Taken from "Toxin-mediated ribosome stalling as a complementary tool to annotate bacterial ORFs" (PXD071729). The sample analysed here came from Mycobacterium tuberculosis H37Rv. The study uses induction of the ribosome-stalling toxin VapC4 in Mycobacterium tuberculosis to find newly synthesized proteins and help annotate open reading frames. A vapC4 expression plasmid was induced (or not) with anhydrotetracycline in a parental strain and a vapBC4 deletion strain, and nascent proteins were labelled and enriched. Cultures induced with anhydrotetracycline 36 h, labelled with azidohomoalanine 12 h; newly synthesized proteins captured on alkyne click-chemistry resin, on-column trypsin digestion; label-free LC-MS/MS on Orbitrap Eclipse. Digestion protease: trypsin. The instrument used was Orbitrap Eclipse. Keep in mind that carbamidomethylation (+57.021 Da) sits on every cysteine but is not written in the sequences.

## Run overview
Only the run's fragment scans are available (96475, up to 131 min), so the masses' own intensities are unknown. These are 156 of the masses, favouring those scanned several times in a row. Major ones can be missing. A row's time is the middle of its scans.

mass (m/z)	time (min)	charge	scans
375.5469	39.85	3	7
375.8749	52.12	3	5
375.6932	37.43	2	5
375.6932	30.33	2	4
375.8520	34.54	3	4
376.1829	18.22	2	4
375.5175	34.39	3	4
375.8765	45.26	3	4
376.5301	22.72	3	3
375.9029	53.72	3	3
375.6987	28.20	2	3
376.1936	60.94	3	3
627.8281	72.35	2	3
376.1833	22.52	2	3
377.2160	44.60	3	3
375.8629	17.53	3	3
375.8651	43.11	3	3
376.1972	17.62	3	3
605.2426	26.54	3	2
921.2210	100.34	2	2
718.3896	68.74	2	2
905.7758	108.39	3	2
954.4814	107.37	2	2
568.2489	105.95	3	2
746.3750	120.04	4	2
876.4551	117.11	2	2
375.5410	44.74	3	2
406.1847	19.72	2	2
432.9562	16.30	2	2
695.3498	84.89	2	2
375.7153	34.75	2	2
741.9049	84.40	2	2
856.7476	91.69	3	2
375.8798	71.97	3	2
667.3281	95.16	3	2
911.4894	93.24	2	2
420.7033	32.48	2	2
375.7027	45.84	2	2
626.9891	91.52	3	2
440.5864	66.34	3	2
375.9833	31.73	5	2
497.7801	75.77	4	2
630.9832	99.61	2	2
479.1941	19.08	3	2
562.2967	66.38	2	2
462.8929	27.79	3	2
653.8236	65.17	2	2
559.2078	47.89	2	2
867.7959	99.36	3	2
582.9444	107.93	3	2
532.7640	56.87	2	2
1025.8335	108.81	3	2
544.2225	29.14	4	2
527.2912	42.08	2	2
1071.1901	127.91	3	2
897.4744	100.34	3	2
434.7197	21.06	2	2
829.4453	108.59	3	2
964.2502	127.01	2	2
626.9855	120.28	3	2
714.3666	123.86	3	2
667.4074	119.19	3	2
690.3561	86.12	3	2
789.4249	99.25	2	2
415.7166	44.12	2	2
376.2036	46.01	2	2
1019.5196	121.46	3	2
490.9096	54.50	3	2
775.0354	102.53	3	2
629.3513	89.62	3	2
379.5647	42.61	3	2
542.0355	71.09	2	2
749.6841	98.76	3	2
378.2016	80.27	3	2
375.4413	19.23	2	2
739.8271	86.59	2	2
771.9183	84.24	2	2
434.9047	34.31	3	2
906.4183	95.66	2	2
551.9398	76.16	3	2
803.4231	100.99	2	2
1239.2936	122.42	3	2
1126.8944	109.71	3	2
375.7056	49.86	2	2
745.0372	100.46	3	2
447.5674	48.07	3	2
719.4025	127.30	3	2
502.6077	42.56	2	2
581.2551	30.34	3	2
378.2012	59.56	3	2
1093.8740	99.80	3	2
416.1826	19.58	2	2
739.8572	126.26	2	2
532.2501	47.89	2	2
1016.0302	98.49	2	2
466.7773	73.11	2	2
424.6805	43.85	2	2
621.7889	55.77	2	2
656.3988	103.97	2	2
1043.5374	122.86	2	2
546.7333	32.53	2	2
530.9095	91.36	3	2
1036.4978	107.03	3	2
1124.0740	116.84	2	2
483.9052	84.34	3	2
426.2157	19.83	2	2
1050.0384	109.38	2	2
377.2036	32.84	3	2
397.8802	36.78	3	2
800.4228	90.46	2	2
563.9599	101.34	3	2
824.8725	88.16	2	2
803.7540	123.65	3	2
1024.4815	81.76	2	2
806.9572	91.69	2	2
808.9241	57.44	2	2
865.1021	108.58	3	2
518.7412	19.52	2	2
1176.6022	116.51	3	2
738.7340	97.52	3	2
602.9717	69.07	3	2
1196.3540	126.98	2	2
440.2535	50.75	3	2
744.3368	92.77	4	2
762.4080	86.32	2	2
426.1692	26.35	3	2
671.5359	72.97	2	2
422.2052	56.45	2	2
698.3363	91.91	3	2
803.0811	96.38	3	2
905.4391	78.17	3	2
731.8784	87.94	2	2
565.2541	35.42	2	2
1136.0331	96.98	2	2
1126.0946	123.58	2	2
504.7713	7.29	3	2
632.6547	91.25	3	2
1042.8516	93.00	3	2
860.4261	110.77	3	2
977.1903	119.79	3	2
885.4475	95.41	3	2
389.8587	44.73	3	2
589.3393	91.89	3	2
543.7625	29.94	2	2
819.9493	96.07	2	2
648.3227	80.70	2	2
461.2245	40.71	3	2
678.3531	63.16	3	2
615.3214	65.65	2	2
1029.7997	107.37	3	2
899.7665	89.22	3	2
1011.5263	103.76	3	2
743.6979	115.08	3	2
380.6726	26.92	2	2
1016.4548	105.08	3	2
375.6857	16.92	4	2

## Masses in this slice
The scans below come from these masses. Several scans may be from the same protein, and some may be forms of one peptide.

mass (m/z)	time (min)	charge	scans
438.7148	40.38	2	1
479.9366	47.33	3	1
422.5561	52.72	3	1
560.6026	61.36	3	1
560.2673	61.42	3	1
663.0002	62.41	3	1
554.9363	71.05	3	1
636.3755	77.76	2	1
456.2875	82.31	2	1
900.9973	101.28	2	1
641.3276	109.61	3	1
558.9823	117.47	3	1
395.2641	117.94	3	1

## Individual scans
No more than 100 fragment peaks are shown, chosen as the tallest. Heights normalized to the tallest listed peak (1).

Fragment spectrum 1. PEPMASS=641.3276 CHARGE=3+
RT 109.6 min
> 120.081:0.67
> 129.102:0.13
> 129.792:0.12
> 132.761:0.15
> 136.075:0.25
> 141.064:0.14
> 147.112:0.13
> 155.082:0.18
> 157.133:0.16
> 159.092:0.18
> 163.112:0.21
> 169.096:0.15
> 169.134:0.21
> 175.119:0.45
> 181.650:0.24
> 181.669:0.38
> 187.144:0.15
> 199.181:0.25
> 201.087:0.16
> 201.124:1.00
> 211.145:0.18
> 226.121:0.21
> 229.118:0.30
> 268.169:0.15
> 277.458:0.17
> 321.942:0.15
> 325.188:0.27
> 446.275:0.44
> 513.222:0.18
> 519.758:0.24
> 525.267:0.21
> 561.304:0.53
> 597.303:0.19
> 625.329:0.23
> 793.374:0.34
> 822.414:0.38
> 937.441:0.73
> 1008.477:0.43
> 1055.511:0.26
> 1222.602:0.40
Peptide matches:
  DLFGPAVTLADGGFDISAR [fairly high]
Protein: Probable gamma-glutamyltranspeptidase GgtB (Gamma-glutamyltransferase) (Glutamyl transpeptidase) (ggtB, P71750)
Peak labels: 201.124 is a2+ | 937.441 is y9+ | 120.081 is imm(F) | 561.304 is y5+ | 175.119 is y1+ | 446.275 is y4+ | 1008.477 is y10+ | 1222.602 is y12+ | 822.414 is y8+ | 229.118 is b2+ | 325.188 is internal-GPAV | 226.121 is internal-GPA | 155.082 is internal-GP | 169.096 is internal-PA

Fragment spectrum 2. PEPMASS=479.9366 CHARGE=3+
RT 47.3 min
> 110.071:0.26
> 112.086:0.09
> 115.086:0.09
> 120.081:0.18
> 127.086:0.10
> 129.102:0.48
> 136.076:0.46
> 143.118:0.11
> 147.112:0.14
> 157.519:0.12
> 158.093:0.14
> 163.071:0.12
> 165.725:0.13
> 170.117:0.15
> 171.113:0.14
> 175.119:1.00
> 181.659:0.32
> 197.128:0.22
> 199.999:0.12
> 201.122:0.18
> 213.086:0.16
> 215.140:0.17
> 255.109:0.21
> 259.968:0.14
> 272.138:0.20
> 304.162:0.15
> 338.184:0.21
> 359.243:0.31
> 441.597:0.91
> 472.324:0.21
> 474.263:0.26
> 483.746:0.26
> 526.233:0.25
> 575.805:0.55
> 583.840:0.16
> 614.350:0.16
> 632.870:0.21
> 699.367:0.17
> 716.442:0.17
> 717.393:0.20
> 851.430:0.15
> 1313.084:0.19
Peptide matches:
  DRDRPPGTAIALR [fairly high]
Protein: Uncharacterized protein (Rv0184, O07428)
Peak labels: 175.119 is y1+ | 441.597 is y12+++ | 575.805 is b11++ | 359.243 is y3+ | 474.263 is precursor-NH3+++ | 483.746 is b9++ | 526.233 is b4-NH3+ | 255.109 is b2-NH3+ | 472.324 is y4+ | 272.138 is b2+ | 583.840 is y11++ | 158.093 is y1-NH3+

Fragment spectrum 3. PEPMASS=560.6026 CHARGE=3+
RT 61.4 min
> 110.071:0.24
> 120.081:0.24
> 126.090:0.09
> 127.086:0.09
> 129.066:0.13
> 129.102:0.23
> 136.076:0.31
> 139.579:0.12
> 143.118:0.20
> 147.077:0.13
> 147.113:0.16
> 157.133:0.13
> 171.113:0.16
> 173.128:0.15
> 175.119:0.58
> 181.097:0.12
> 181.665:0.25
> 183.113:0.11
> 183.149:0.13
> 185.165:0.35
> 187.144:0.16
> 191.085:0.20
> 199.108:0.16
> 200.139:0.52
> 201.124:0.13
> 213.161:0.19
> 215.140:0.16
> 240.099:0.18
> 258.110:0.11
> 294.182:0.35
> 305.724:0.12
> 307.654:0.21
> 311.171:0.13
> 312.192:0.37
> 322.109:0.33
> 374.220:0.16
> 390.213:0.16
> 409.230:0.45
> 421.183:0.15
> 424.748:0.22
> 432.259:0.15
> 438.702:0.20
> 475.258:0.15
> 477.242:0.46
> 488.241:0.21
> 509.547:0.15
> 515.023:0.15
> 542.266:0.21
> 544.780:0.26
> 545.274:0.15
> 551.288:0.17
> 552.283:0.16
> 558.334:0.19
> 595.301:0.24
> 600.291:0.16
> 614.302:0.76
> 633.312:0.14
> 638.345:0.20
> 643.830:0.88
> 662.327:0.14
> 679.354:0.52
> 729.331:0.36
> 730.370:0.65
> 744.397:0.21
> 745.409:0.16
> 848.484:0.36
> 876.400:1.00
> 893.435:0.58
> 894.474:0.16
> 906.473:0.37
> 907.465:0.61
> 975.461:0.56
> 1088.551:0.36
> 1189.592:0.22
Peptide matches:
  SSM[Oxidation]APTLVFDHSSAGR as its M+1 isotope [high]
Protein: Probable gamma-glutamyltranspeptidase GgtB (Gamma-glutamyltransferase) (Glutamyl transpeptidase) (ggtB, P71750)
Peak labels: 876.400 is y8+ | 643.830 is y12++ | 614.302 is y6+ | 175.119 is y1+ | 975.461 is y9+ | 679.354 is y13++ | 477.242 is y5+ | 312.192 is internal-PTL | 729.331 is y7+ | 1088.551 is y10+ | 185.165 is internal-LV-CO | 294.182 is internal-PTL-H2O | 322.109 is b3+ | 544.780 is y10++ | 110.071 is imm(H) | 120.081 is imm(F) | 595.301 is y11++ | 1189.592 is y11+ | 488.241 is y9++ | 307.654 is y6++ | 438.702 is y8++ | 558.334 is internal-PTLVF | 213.161 is internal-LV | 215.140 is internal-TL | 199.108 is internal-PT | 390.213 is y4+ | 187.144 is internal-TL-CO | 171.113 is internal-PT-CO | 475.258 is internal-LVFD | 147.077 is a2+ | 129.066 is internal-AG | 181.097 is internal-PT-H2O | 258.110 is b3-CH4SO+

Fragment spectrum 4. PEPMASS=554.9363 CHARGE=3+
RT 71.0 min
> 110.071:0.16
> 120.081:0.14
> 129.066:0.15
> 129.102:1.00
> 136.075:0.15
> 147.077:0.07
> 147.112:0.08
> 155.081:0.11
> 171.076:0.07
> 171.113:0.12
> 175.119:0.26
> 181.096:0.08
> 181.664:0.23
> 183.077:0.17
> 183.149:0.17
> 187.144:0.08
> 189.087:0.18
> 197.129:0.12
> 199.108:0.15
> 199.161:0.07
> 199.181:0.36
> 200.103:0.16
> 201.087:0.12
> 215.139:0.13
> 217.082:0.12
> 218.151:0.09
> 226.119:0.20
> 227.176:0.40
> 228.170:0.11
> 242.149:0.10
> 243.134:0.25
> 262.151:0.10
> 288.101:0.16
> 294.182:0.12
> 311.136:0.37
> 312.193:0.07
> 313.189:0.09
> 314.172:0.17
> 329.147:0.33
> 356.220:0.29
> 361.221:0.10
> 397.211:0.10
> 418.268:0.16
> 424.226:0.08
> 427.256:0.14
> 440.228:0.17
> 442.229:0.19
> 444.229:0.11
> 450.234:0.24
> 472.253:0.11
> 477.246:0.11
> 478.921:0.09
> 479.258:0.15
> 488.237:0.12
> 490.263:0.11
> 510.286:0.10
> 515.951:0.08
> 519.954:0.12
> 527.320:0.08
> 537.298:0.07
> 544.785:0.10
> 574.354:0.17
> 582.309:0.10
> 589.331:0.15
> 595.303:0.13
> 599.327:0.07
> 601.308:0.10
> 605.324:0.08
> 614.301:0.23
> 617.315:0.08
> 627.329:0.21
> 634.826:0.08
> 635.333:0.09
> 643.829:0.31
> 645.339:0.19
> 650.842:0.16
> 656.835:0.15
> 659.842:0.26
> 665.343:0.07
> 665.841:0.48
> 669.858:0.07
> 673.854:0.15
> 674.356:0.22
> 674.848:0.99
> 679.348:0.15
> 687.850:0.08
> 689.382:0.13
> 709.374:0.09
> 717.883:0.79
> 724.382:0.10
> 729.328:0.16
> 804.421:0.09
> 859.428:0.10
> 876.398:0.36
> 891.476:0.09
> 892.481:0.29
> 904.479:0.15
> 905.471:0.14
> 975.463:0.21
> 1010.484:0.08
Peptide matches:
  SSMAPTLVFDHSSAGR [high]
Protein: Probable gamma-glutamyltranspeptidase GgtB (Gamma-glutamyltransferase) (Glutamyl transpeptidase) (ggtB, P71750)
Peak labels: 876.398 is y8+ | 643.829 is y12++ | 175.119 is y1+ | 614.301 is y6+ | 975.463 is y9+ | 729.328 is y7+ | 288.101 is b3-H2O+ | 110.071 is imm(H) | 679.348 is y13++ | 120.081 is imm(F) | 595.303 is y11++ | 488.237 is y9++ | 477.246 is y5+ | 544.785 is y10++ | 635.333 is y12-H2O++ isotope | 634.826 is y12-H2O++ | 147.077 is a2+

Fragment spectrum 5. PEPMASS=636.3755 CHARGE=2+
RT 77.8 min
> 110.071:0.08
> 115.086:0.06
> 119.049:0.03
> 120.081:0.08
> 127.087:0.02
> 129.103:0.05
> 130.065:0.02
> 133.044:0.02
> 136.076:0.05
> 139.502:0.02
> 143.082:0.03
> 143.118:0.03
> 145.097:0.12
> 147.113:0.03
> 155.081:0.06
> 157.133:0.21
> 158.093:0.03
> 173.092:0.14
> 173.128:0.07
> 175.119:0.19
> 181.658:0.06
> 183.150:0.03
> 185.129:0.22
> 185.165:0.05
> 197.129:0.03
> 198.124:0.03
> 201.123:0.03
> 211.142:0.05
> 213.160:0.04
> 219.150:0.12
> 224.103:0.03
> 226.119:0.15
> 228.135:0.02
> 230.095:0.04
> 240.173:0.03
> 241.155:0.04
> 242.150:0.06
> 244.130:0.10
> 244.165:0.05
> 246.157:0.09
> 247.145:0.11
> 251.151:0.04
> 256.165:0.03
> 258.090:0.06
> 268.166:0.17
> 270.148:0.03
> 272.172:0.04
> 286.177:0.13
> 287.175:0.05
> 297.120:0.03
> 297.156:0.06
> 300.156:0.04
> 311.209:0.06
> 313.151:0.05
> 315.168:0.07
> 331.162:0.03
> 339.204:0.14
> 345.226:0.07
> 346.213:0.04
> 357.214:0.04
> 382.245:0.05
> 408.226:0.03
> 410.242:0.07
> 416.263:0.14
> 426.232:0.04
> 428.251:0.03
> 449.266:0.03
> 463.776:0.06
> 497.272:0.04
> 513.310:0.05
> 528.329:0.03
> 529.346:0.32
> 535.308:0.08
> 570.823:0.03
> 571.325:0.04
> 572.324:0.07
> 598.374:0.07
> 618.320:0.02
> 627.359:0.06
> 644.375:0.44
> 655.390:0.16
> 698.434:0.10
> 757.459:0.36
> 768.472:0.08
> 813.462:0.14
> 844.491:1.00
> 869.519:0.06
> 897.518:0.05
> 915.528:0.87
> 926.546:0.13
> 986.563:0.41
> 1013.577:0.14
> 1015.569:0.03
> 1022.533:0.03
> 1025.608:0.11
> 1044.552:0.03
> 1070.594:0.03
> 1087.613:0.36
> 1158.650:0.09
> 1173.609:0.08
Peptide matches:
  LATAASIDLAVAR [fairly high]
Protein: Uncharacterized protein (Rv0184, O07428)
Peak labels: 844.491 is y8+ | 915.528 is y9+ | 644.375 is y6+ | 986.563 is y10+ | 1087.613 is y11+ | 757.459 is y7+ | 529.346 is y5+ | 185.129 is b2+ | 157.133 is a2+ | 175.119 is y1+ | 268.166 is b3-H2O+ | 226.119 is internal-ATA-H2O | 173.092 is internal-AT | 416.263 is y4+ | 339.204 is b4-H2O+ | 286.177 is b3+ | 145.097 is internal-AT-CO | 244.130 is internal-ATA | 246.157 is y2+ | 1158.650 is y12+ | 535.308 is y11-H2O++ | 410.242 is b5-H2O+ | 315.168 is internal-ATAA | 345.226 is y3+ | 173.128 is internal-SI-CO | 242.150 is internal-AVA | 115.086 is internal-AA-CO | 155.081 is internal-AT-H2O | 897.518 is y9-H2O+ | 571.325 is y12-H2O++ isotope | 357.214 is b4+ | 300.156 is internal-DLA | 497.272 is b6-H2O+ | 1070.594 is y11-NH3+ | 570.823 is y12-H2O++ | 143.082 is internal-AA | 331.162 is internal-TAAS | 449.266 is y9-H2O++ | 201.123 is internal-SI | 428.251 is b5+ | 158.093 is y1-NH3+

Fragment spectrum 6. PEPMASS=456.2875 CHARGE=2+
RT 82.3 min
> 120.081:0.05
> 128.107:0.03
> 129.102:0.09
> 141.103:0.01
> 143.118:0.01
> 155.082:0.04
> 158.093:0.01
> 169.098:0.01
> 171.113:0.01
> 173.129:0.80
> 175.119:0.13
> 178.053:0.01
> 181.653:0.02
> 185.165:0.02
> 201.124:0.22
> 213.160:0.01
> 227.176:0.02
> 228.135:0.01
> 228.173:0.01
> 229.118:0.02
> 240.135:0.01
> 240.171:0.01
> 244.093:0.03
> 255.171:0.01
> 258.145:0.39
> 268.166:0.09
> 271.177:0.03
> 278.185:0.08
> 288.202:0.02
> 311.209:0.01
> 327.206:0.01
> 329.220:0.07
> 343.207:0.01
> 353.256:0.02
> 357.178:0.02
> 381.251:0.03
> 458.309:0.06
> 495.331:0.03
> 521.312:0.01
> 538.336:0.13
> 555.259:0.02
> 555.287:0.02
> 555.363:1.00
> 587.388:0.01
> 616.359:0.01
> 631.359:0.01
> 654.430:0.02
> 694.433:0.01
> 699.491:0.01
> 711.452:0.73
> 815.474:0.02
Peptide matches:
  SIGVPGILR [high]
Protein: Probable gamma-glutamyltranspeptidase GgtB (Gamma-glutamyltransferase) (Glutamyl transpeptidase) (ggtB, P71750)
Peak labels: 555.363 is y5+ | 173.129 is a2+ | 711.452 is y7+ | 258.145 is b3+ | 201.124 is b2+ | 538.336 is y5-NH3+ | 175.119 is y1+ | 268.166 is internal-PGI | 278.185 is y5++ | 458.309 is y4+ | 155.082 is internal-PG | 271.177 is y2-NH3+ | 381.251 is internal-PGIL | 654.430 is y6+ | 288.202 is y2+ | 227.176 is internal-IL | 240.135 is b3-H2O+ | 158.093 is y1-NH3+ | 171.113 is internal-IG | 694.433 is y7-NH3+ | 143.118 is internal-IG-CO

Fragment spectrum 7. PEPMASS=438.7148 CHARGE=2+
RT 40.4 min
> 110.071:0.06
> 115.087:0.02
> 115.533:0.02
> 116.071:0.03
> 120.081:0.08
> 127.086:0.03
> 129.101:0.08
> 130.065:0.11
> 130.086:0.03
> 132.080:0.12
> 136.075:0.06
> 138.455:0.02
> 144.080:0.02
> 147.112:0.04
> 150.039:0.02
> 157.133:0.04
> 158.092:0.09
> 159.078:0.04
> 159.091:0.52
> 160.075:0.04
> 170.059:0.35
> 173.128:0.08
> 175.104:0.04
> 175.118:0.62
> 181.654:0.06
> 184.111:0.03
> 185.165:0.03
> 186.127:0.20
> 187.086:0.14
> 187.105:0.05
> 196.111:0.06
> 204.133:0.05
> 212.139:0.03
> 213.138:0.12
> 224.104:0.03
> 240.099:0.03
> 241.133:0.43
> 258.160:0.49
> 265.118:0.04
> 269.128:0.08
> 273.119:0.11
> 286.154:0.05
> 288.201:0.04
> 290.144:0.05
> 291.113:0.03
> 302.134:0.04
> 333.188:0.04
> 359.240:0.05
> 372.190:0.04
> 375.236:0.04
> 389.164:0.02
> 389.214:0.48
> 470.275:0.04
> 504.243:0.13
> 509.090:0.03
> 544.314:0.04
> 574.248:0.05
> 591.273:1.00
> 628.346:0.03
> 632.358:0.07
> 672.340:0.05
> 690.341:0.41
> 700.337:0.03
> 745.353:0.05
Peptide matches:
  WVSDVDR [high]
Protein: Probable gamma-glutamyltranspeptidase GgtB (Gamma-glutamyltransferase) (Glutamyl transpeptidase) (ggtB, P71750)
Peak labels: 591.273 is y5+ | 175.118 is y1+ | 159.091 is imm(W) | 258.160 is a2+ | 389.214 is y3+ | 690.341 is y6+ | 504.243 is y4+ | 273.119 is y2-NH3+ | 158.092 is y1-NH3+ | 286.154 is b2+ | 574.248 is y5-NH3+ | 290.144 is y2+ | 372.190 is y3-NH3+ | 302.134 is internal-VSD

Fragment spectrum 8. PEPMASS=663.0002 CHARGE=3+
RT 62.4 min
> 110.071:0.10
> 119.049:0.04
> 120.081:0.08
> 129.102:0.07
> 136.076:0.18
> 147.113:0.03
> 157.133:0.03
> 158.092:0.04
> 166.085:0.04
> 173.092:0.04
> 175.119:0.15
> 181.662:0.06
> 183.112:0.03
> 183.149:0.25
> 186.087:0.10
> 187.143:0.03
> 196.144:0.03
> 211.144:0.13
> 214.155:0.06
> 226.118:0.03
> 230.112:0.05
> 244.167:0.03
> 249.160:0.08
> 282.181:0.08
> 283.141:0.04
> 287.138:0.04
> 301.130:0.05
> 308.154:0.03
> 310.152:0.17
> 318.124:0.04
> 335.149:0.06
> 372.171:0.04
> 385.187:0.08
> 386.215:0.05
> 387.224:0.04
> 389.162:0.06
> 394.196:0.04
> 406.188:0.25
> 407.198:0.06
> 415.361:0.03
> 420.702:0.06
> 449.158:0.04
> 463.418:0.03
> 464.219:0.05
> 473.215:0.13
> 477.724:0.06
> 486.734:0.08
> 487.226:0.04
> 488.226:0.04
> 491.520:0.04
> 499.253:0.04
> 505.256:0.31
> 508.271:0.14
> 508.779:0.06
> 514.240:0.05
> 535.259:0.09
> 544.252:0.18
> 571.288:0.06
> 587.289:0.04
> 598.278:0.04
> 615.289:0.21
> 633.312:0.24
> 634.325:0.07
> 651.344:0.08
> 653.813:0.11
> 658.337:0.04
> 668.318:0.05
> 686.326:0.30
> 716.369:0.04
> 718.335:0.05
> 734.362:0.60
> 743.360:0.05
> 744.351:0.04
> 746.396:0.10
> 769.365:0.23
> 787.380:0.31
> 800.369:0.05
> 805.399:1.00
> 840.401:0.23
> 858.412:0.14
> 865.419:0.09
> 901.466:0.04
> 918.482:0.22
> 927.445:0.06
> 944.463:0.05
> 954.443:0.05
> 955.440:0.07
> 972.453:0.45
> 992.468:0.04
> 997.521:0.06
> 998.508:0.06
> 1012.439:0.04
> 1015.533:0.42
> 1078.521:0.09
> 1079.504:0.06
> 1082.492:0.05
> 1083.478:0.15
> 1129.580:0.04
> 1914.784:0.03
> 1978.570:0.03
Peptide matches:
  TAHYAAATANPLATQVACR [high]
Protein: Probable gamma-glutamyltranspeptidase GgtB (Gamma-glutamyltransferase) (Glutamyl transpeptidase) (ggtB, P71750)
Peak labels: 805.399 is y7+ | 734.362 is y6+ | 972.453 is b10+ | 1015.533 is y9+ | 505.256 is y4+ | 787.380 is b8+ | 686.326 is b7+ | 183.149 is internal-PL-CO | 406.188 is y3+ | 633.312 is y5+ | 769.365 is b8-H2O+ | 840.401 is b9-H2O+ | 918.482 is y8+ | 615.289 is b6+ | 136.076 is imm(Y) | 544.252 is b5+ | 310.152 is b3+ | 175.119 is y1+ | 508.271 is y9++ | 858.412 is b9+ | 473.215 is b4+ | 211.144 is internal-PL | 110.071 is imm(H) | 186.087 is internal-AN | 535.259 is b11++ | 282.181 is internal-PLA | 385.187 is b8-H2O++ | 486.734 is b10++ | 997.521 is y9-H2O+ | 477.724 is b10-H2O++ | 998.508 is y9-NH3+ | 389.162 is y3-NH3+ | 335.149 is y2+ | 420.702 is b9-H2O++ | 944.463 is a10+ | 954.443 is b10-H2O+ | 301.130 is internal-HY | 230.112 is internal-TQ | 668.318 is b7-H2O+ | 488.226 is y4-NH3+ | 283.141 is internal-ANP | 318.124 is y2-NH3+ | 158.092 is y1-NH3+ | 901.466 is y8-NH3+ | 1129.580 is y10+ | 287.138 is internal-TAN | 173.092 is b2+

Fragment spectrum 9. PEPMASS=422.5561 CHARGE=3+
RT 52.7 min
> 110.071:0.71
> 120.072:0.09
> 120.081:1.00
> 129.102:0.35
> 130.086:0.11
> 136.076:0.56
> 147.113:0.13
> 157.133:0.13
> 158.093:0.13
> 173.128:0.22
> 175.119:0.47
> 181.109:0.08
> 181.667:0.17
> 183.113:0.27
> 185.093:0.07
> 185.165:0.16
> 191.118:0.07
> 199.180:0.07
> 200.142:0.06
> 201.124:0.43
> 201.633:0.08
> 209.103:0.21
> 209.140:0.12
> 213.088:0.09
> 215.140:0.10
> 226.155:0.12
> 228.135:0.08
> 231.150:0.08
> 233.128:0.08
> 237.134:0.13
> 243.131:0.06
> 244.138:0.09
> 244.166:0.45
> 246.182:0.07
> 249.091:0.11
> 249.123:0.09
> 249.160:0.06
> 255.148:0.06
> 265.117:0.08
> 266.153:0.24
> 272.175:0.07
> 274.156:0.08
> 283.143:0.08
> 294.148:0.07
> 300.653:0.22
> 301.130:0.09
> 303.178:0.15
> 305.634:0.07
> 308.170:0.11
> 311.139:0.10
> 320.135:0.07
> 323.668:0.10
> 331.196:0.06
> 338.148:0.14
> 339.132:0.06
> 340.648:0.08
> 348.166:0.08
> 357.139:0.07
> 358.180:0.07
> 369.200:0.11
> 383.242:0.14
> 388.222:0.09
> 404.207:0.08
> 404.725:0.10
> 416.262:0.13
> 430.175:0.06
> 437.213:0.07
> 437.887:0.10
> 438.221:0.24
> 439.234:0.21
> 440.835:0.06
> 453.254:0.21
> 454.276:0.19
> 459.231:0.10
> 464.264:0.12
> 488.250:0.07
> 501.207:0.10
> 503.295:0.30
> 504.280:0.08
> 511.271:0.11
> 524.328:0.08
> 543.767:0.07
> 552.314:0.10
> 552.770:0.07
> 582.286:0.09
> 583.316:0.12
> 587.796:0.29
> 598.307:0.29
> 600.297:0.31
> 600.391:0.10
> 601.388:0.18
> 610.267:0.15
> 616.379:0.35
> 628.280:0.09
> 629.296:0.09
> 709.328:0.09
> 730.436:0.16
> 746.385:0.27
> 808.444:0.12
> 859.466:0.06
Peptide matches:
  KYFLNPDGSPK [high]
Protein: Probable gamma-glutamyltranspeptidase GgtB (Gamma-glutamyltransferase) (Glutamyl transpeptidase) (ggtB, P71750)
Peak labels: 120.081 is imm(F) | 136.076 is imm(Y) | 244.166 is y2+ | 129.102 is y1-H2O+ | 600.297 is y6+ | 746.385 is b6-NH3+ | 300.653 is y6++ | 439.234 is b3+ | 147.113 is y1+ | 226.155 is y2-H2O+ | 130.086 is y1-NH3+ | 552.314 is b4+ | 459.231 is b8-H2O++ | 388.222 is y4+ | 582.286 is y6-H2O+ | 274.156 is b2-H2O+ | 357.139 is internal-PDGS | 331.196 is y3+

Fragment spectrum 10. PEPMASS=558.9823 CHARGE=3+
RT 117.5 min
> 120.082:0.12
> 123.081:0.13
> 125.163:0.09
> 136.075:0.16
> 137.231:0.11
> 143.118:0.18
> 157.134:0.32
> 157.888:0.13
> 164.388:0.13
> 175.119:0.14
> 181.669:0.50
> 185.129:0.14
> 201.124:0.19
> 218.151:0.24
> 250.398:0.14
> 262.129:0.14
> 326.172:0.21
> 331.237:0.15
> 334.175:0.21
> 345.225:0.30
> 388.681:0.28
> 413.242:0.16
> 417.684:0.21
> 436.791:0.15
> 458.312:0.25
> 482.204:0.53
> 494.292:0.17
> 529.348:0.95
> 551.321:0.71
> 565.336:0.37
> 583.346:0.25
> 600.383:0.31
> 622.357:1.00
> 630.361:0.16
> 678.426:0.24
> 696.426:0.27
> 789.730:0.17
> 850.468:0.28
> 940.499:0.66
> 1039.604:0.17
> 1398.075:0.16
Peptide matches:
  TPGLLTIEDLAGYLAK [high]
Protein: Probable gamma-glutamyltranspeptidase GgtB (Gamma-glutamyltransferase) (Glutamyl transpeptidase) (ggtB, P71750)
Peak labels: 622.357 is y6+ | 551.321 is y5+ | 940.499 is b9+ | 565.336 is b6-H2O+ | 157.134 is internal-LA-CO | 850.468 is y8+ | 696.426 is b7+ | 583.346 is b6+ | 678.426 is b7-H2O+ | 218.151 is y2+ | 334.175 is internal-GYL | 201.124 is y2-NH3+ | 494.292 is y4+ | 136.075 is imm(Y) | 331.237 is y3+ | 185.129 is internal-LA

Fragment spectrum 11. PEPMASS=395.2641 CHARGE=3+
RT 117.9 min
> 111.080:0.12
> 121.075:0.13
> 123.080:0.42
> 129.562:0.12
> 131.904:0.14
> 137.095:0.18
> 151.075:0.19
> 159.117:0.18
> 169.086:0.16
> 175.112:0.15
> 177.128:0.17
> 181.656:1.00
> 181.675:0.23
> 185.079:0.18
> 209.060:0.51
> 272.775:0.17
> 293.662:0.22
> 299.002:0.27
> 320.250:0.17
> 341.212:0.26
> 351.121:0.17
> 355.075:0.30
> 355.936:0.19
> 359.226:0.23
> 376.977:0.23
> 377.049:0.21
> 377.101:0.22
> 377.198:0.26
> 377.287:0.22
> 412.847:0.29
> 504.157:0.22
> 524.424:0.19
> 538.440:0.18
Peptide matches: no peptide assigned

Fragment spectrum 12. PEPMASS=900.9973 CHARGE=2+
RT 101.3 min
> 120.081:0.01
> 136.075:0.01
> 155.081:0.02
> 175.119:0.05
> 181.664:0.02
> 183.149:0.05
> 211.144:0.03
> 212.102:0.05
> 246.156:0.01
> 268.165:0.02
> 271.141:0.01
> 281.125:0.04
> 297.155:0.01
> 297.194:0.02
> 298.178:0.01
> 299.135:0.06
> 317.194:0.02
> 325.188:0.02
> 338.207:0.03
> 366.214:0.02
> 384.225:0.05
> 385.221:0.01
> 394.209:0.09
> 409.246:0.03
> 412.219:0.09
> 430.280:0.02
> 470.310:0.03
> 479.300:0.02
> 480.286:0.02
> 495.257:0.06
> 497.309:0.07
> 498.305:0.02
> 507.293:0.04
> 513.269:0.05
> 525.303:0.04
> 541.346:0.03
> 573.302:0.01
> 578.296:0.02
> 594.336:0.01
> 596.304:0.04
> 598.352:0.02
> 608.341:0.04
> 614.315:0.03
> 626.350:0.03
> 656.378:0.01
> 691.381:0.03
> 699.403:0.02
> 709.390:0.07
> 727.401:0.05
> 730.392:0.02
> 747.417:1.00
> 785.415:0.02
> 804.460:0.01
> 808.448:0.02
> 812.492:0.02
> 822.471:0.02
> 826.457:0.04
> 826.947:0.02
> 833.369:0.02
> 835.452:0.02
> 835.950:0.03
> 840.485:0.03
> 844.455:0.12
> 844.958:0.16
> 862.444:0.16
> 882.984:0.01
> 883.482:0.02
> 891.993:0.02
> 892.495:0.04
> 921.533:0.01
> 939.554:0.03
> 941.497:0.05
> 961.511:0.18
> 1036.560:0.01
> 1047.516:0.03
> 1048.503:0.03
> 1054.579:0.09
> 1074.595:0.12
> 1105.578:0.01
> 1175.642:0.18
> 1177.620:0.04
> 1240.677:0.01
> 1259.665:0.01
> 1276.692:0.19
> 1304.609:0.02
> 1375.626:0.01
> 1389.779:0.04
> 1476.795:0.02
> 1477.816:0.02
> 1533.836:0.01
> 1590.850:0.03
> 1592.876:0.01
Peptide matches:
  LPGGSLTTLVDPGYLAAR [high]
Protein: Probable gamma-glutamyltranspeptidase GgtB (Gamma-glutamyltransferase) (Glutamyl transpeptidase) (ggtB, P71750)
Peak labels: 747.417 is y7+ | 1276.692 is y12+ | 1175.642 is y11+ | 961.511 is y9+ | 844.958 is y17++ isotope | 862.444 is y8+ | 1074.595 is y10+ | 844.455 is y17++ | 412.219 is b5+ | 1054.579 is b11+ | 394.209 is b5-H2O+ | 497.309 is a6+ | 709.390 is b8-H2O+ | 299.135 is internal-PGGS | 727.401 is b8+ | 212.102 is internal-PGG | 384.225 is a5+ | 175.119 is y1+ | 183.149 is a2+ | 513.269 is internal-PGGSLT | 525.303 is b6+ | 507.293 is b6-H2O+ | 608.341 is b7-H2O+ | 1389.779 is y13+ | 892.495 is precursor-H2O++ isotope | 626.350 is b7+ | 211.144 is b2+ | 1590.850 is y16+ | 840.485 is b9+ | 835.950 is y17-NH3++ | 939.554 is b10+ | 822.471 is b9-H2O+ | 325.188 is b4+ | 699.403 is a8+ | 891.993 is precursor-H2O++ | 835.452 is y17-H2O++ | 155.081 is internal-PG | 430.280 is y4+ | 730.392 is y7-NH3+ | 317.194 is y3+ | 812.492 is a9+ | 268.165 is b3+ | 598.352 is a7+ | 1476.795 is y14+ | 297.194 is a4+ | 136.075 is imm(Y) | 246.156 is y2+ | 1533.836 is y15+ | 1259.665 is y12-NH3+ | 921.533 is b10-H2O+ | 573.302 is internal-PGYLAA | 1036.560 is b11-H2O+

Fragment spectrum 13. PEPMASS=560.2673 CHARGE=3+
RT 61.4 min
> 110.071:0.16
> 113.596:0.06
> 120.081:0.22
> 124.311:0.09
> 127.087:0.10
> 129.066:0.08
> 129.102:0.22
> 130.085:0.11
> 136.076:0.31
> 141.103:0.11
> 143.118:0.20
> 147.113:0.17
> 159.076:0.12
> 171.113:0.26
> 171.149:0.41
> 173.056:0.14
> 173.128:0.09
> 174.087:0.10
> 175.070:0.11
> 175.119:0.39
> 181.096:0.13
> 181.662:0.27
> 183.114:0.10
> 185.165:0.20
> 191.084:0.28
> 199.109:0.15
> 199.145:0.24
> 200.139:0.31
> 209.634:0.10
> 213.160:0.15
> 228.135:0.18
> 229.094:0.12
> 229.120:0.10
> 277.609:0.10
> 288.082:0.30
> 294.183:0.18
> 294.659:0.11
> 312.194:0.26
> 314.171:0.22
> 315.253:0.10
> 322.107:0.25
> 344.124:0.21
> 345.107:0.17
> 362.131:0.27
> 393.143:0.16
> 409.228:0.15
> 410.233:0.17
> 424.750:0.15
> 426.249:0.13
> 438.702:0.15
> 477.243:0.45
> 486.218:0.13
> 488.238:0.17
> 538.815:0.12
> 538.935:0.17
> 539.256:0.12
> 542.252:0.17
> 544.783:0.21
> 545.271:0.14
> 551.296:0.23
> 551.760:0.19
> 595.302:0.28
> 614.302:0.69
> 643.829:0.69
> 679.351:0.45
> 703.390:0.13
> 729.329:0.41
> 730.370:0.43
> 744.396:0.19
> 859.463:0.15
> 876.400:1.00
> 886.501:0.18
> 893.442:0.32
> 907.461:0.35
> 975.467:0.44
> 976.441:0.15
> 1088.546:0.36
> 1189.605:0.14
Relative to scan 4, this peptide measures about 15.99 Da heavier. Recurring here: that scan's y7+, y8+, y9+, y9++, y10++, y11++, y12++ and y13++.
Peptide matches:
  SSM[Oxidation]APTLVFDHSSAGR [high]
Protein: Probable gamma-glutamyltranspeptidase GgtB (Gamma-glutamyltransferase) (Glutamyl transpeptidase) (ggtB, P71750)
Peak labels: 876.400 is y8+ | 643.829 is y12++ | 614.302 is y6+ | 679.351 is y13++ | 477.243 is y5+ | 975.467 is y9+ | 729.329 is y7+ | 175.119 is y1+ | 1088.546 is y10+ | 595.302 is y11++ | 312.194 is internal-PTL | 322.107 is b3+ | 120.081 is imm(F) | 544.783 is y10++ | 294.183 is internal-PTL-H2O | 488.238 is y9++ | 538.935 is precursor-CH4SO+++ | 110.071 is imm(H) | 393.143 is b4+ | 438.702 is y8++ | 1189.605 is y11+ | 175.070 is b2+

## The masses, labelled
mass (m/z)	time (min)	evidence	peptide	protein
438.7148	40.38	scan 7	WVSDVDR	ggtB
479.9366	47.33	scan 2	DRDRPPGTAIALR	Uncharacterized protein (O07428)
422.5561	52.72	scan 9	KYFLNPDGSPK	ggtB
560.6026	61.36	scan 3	SSM[Oxidation]APTLVFDHSSAGR as its M+1 isotope	ggtB
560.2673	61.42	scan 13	SSM[Oxidation]APTLVFDHSSAGR	ggtB
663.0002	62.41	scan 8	TAHYAAATANPLATQVACR	ggtB
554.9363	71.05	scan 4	SSMAPTLVFDHSSAGR	ggtB
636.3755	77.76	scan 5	LATAASIDLAVAR	Uncharacterized protein (O07428)
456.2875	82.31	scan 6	SIGVPGILR	ggtB
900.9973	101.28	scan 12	LPGGSLTTLVDPGYLAAR	ggtB
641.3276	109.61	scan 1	DLFGPAVTLADGGFDISAR	ggtB
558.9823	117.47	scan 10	TPGLLTIEDLAGYLAK	ggtB
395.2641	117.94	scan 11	no label	-

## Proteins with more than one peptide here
- Scans 1, 3, 4, 6, 7, 8, 9, 10, 12 and 13: 8 peptides of Probable gamma-glutamyltranspeptidase GgtB (Gamma-glutamyltransferase) (Glutamyl transpeptidase) (ggtB, P71750). These scans cover residues 77-95, 160-166, 179-187, 203-221, 241-251, 298-313, 396-413 and 511-526 of its 643 residues.
- Scans 2 and 5: 2 peptides of Uncharacterized protein (Rv0184, O07428). These scans cover residues 36-48 and 176-188 of its 249 residues.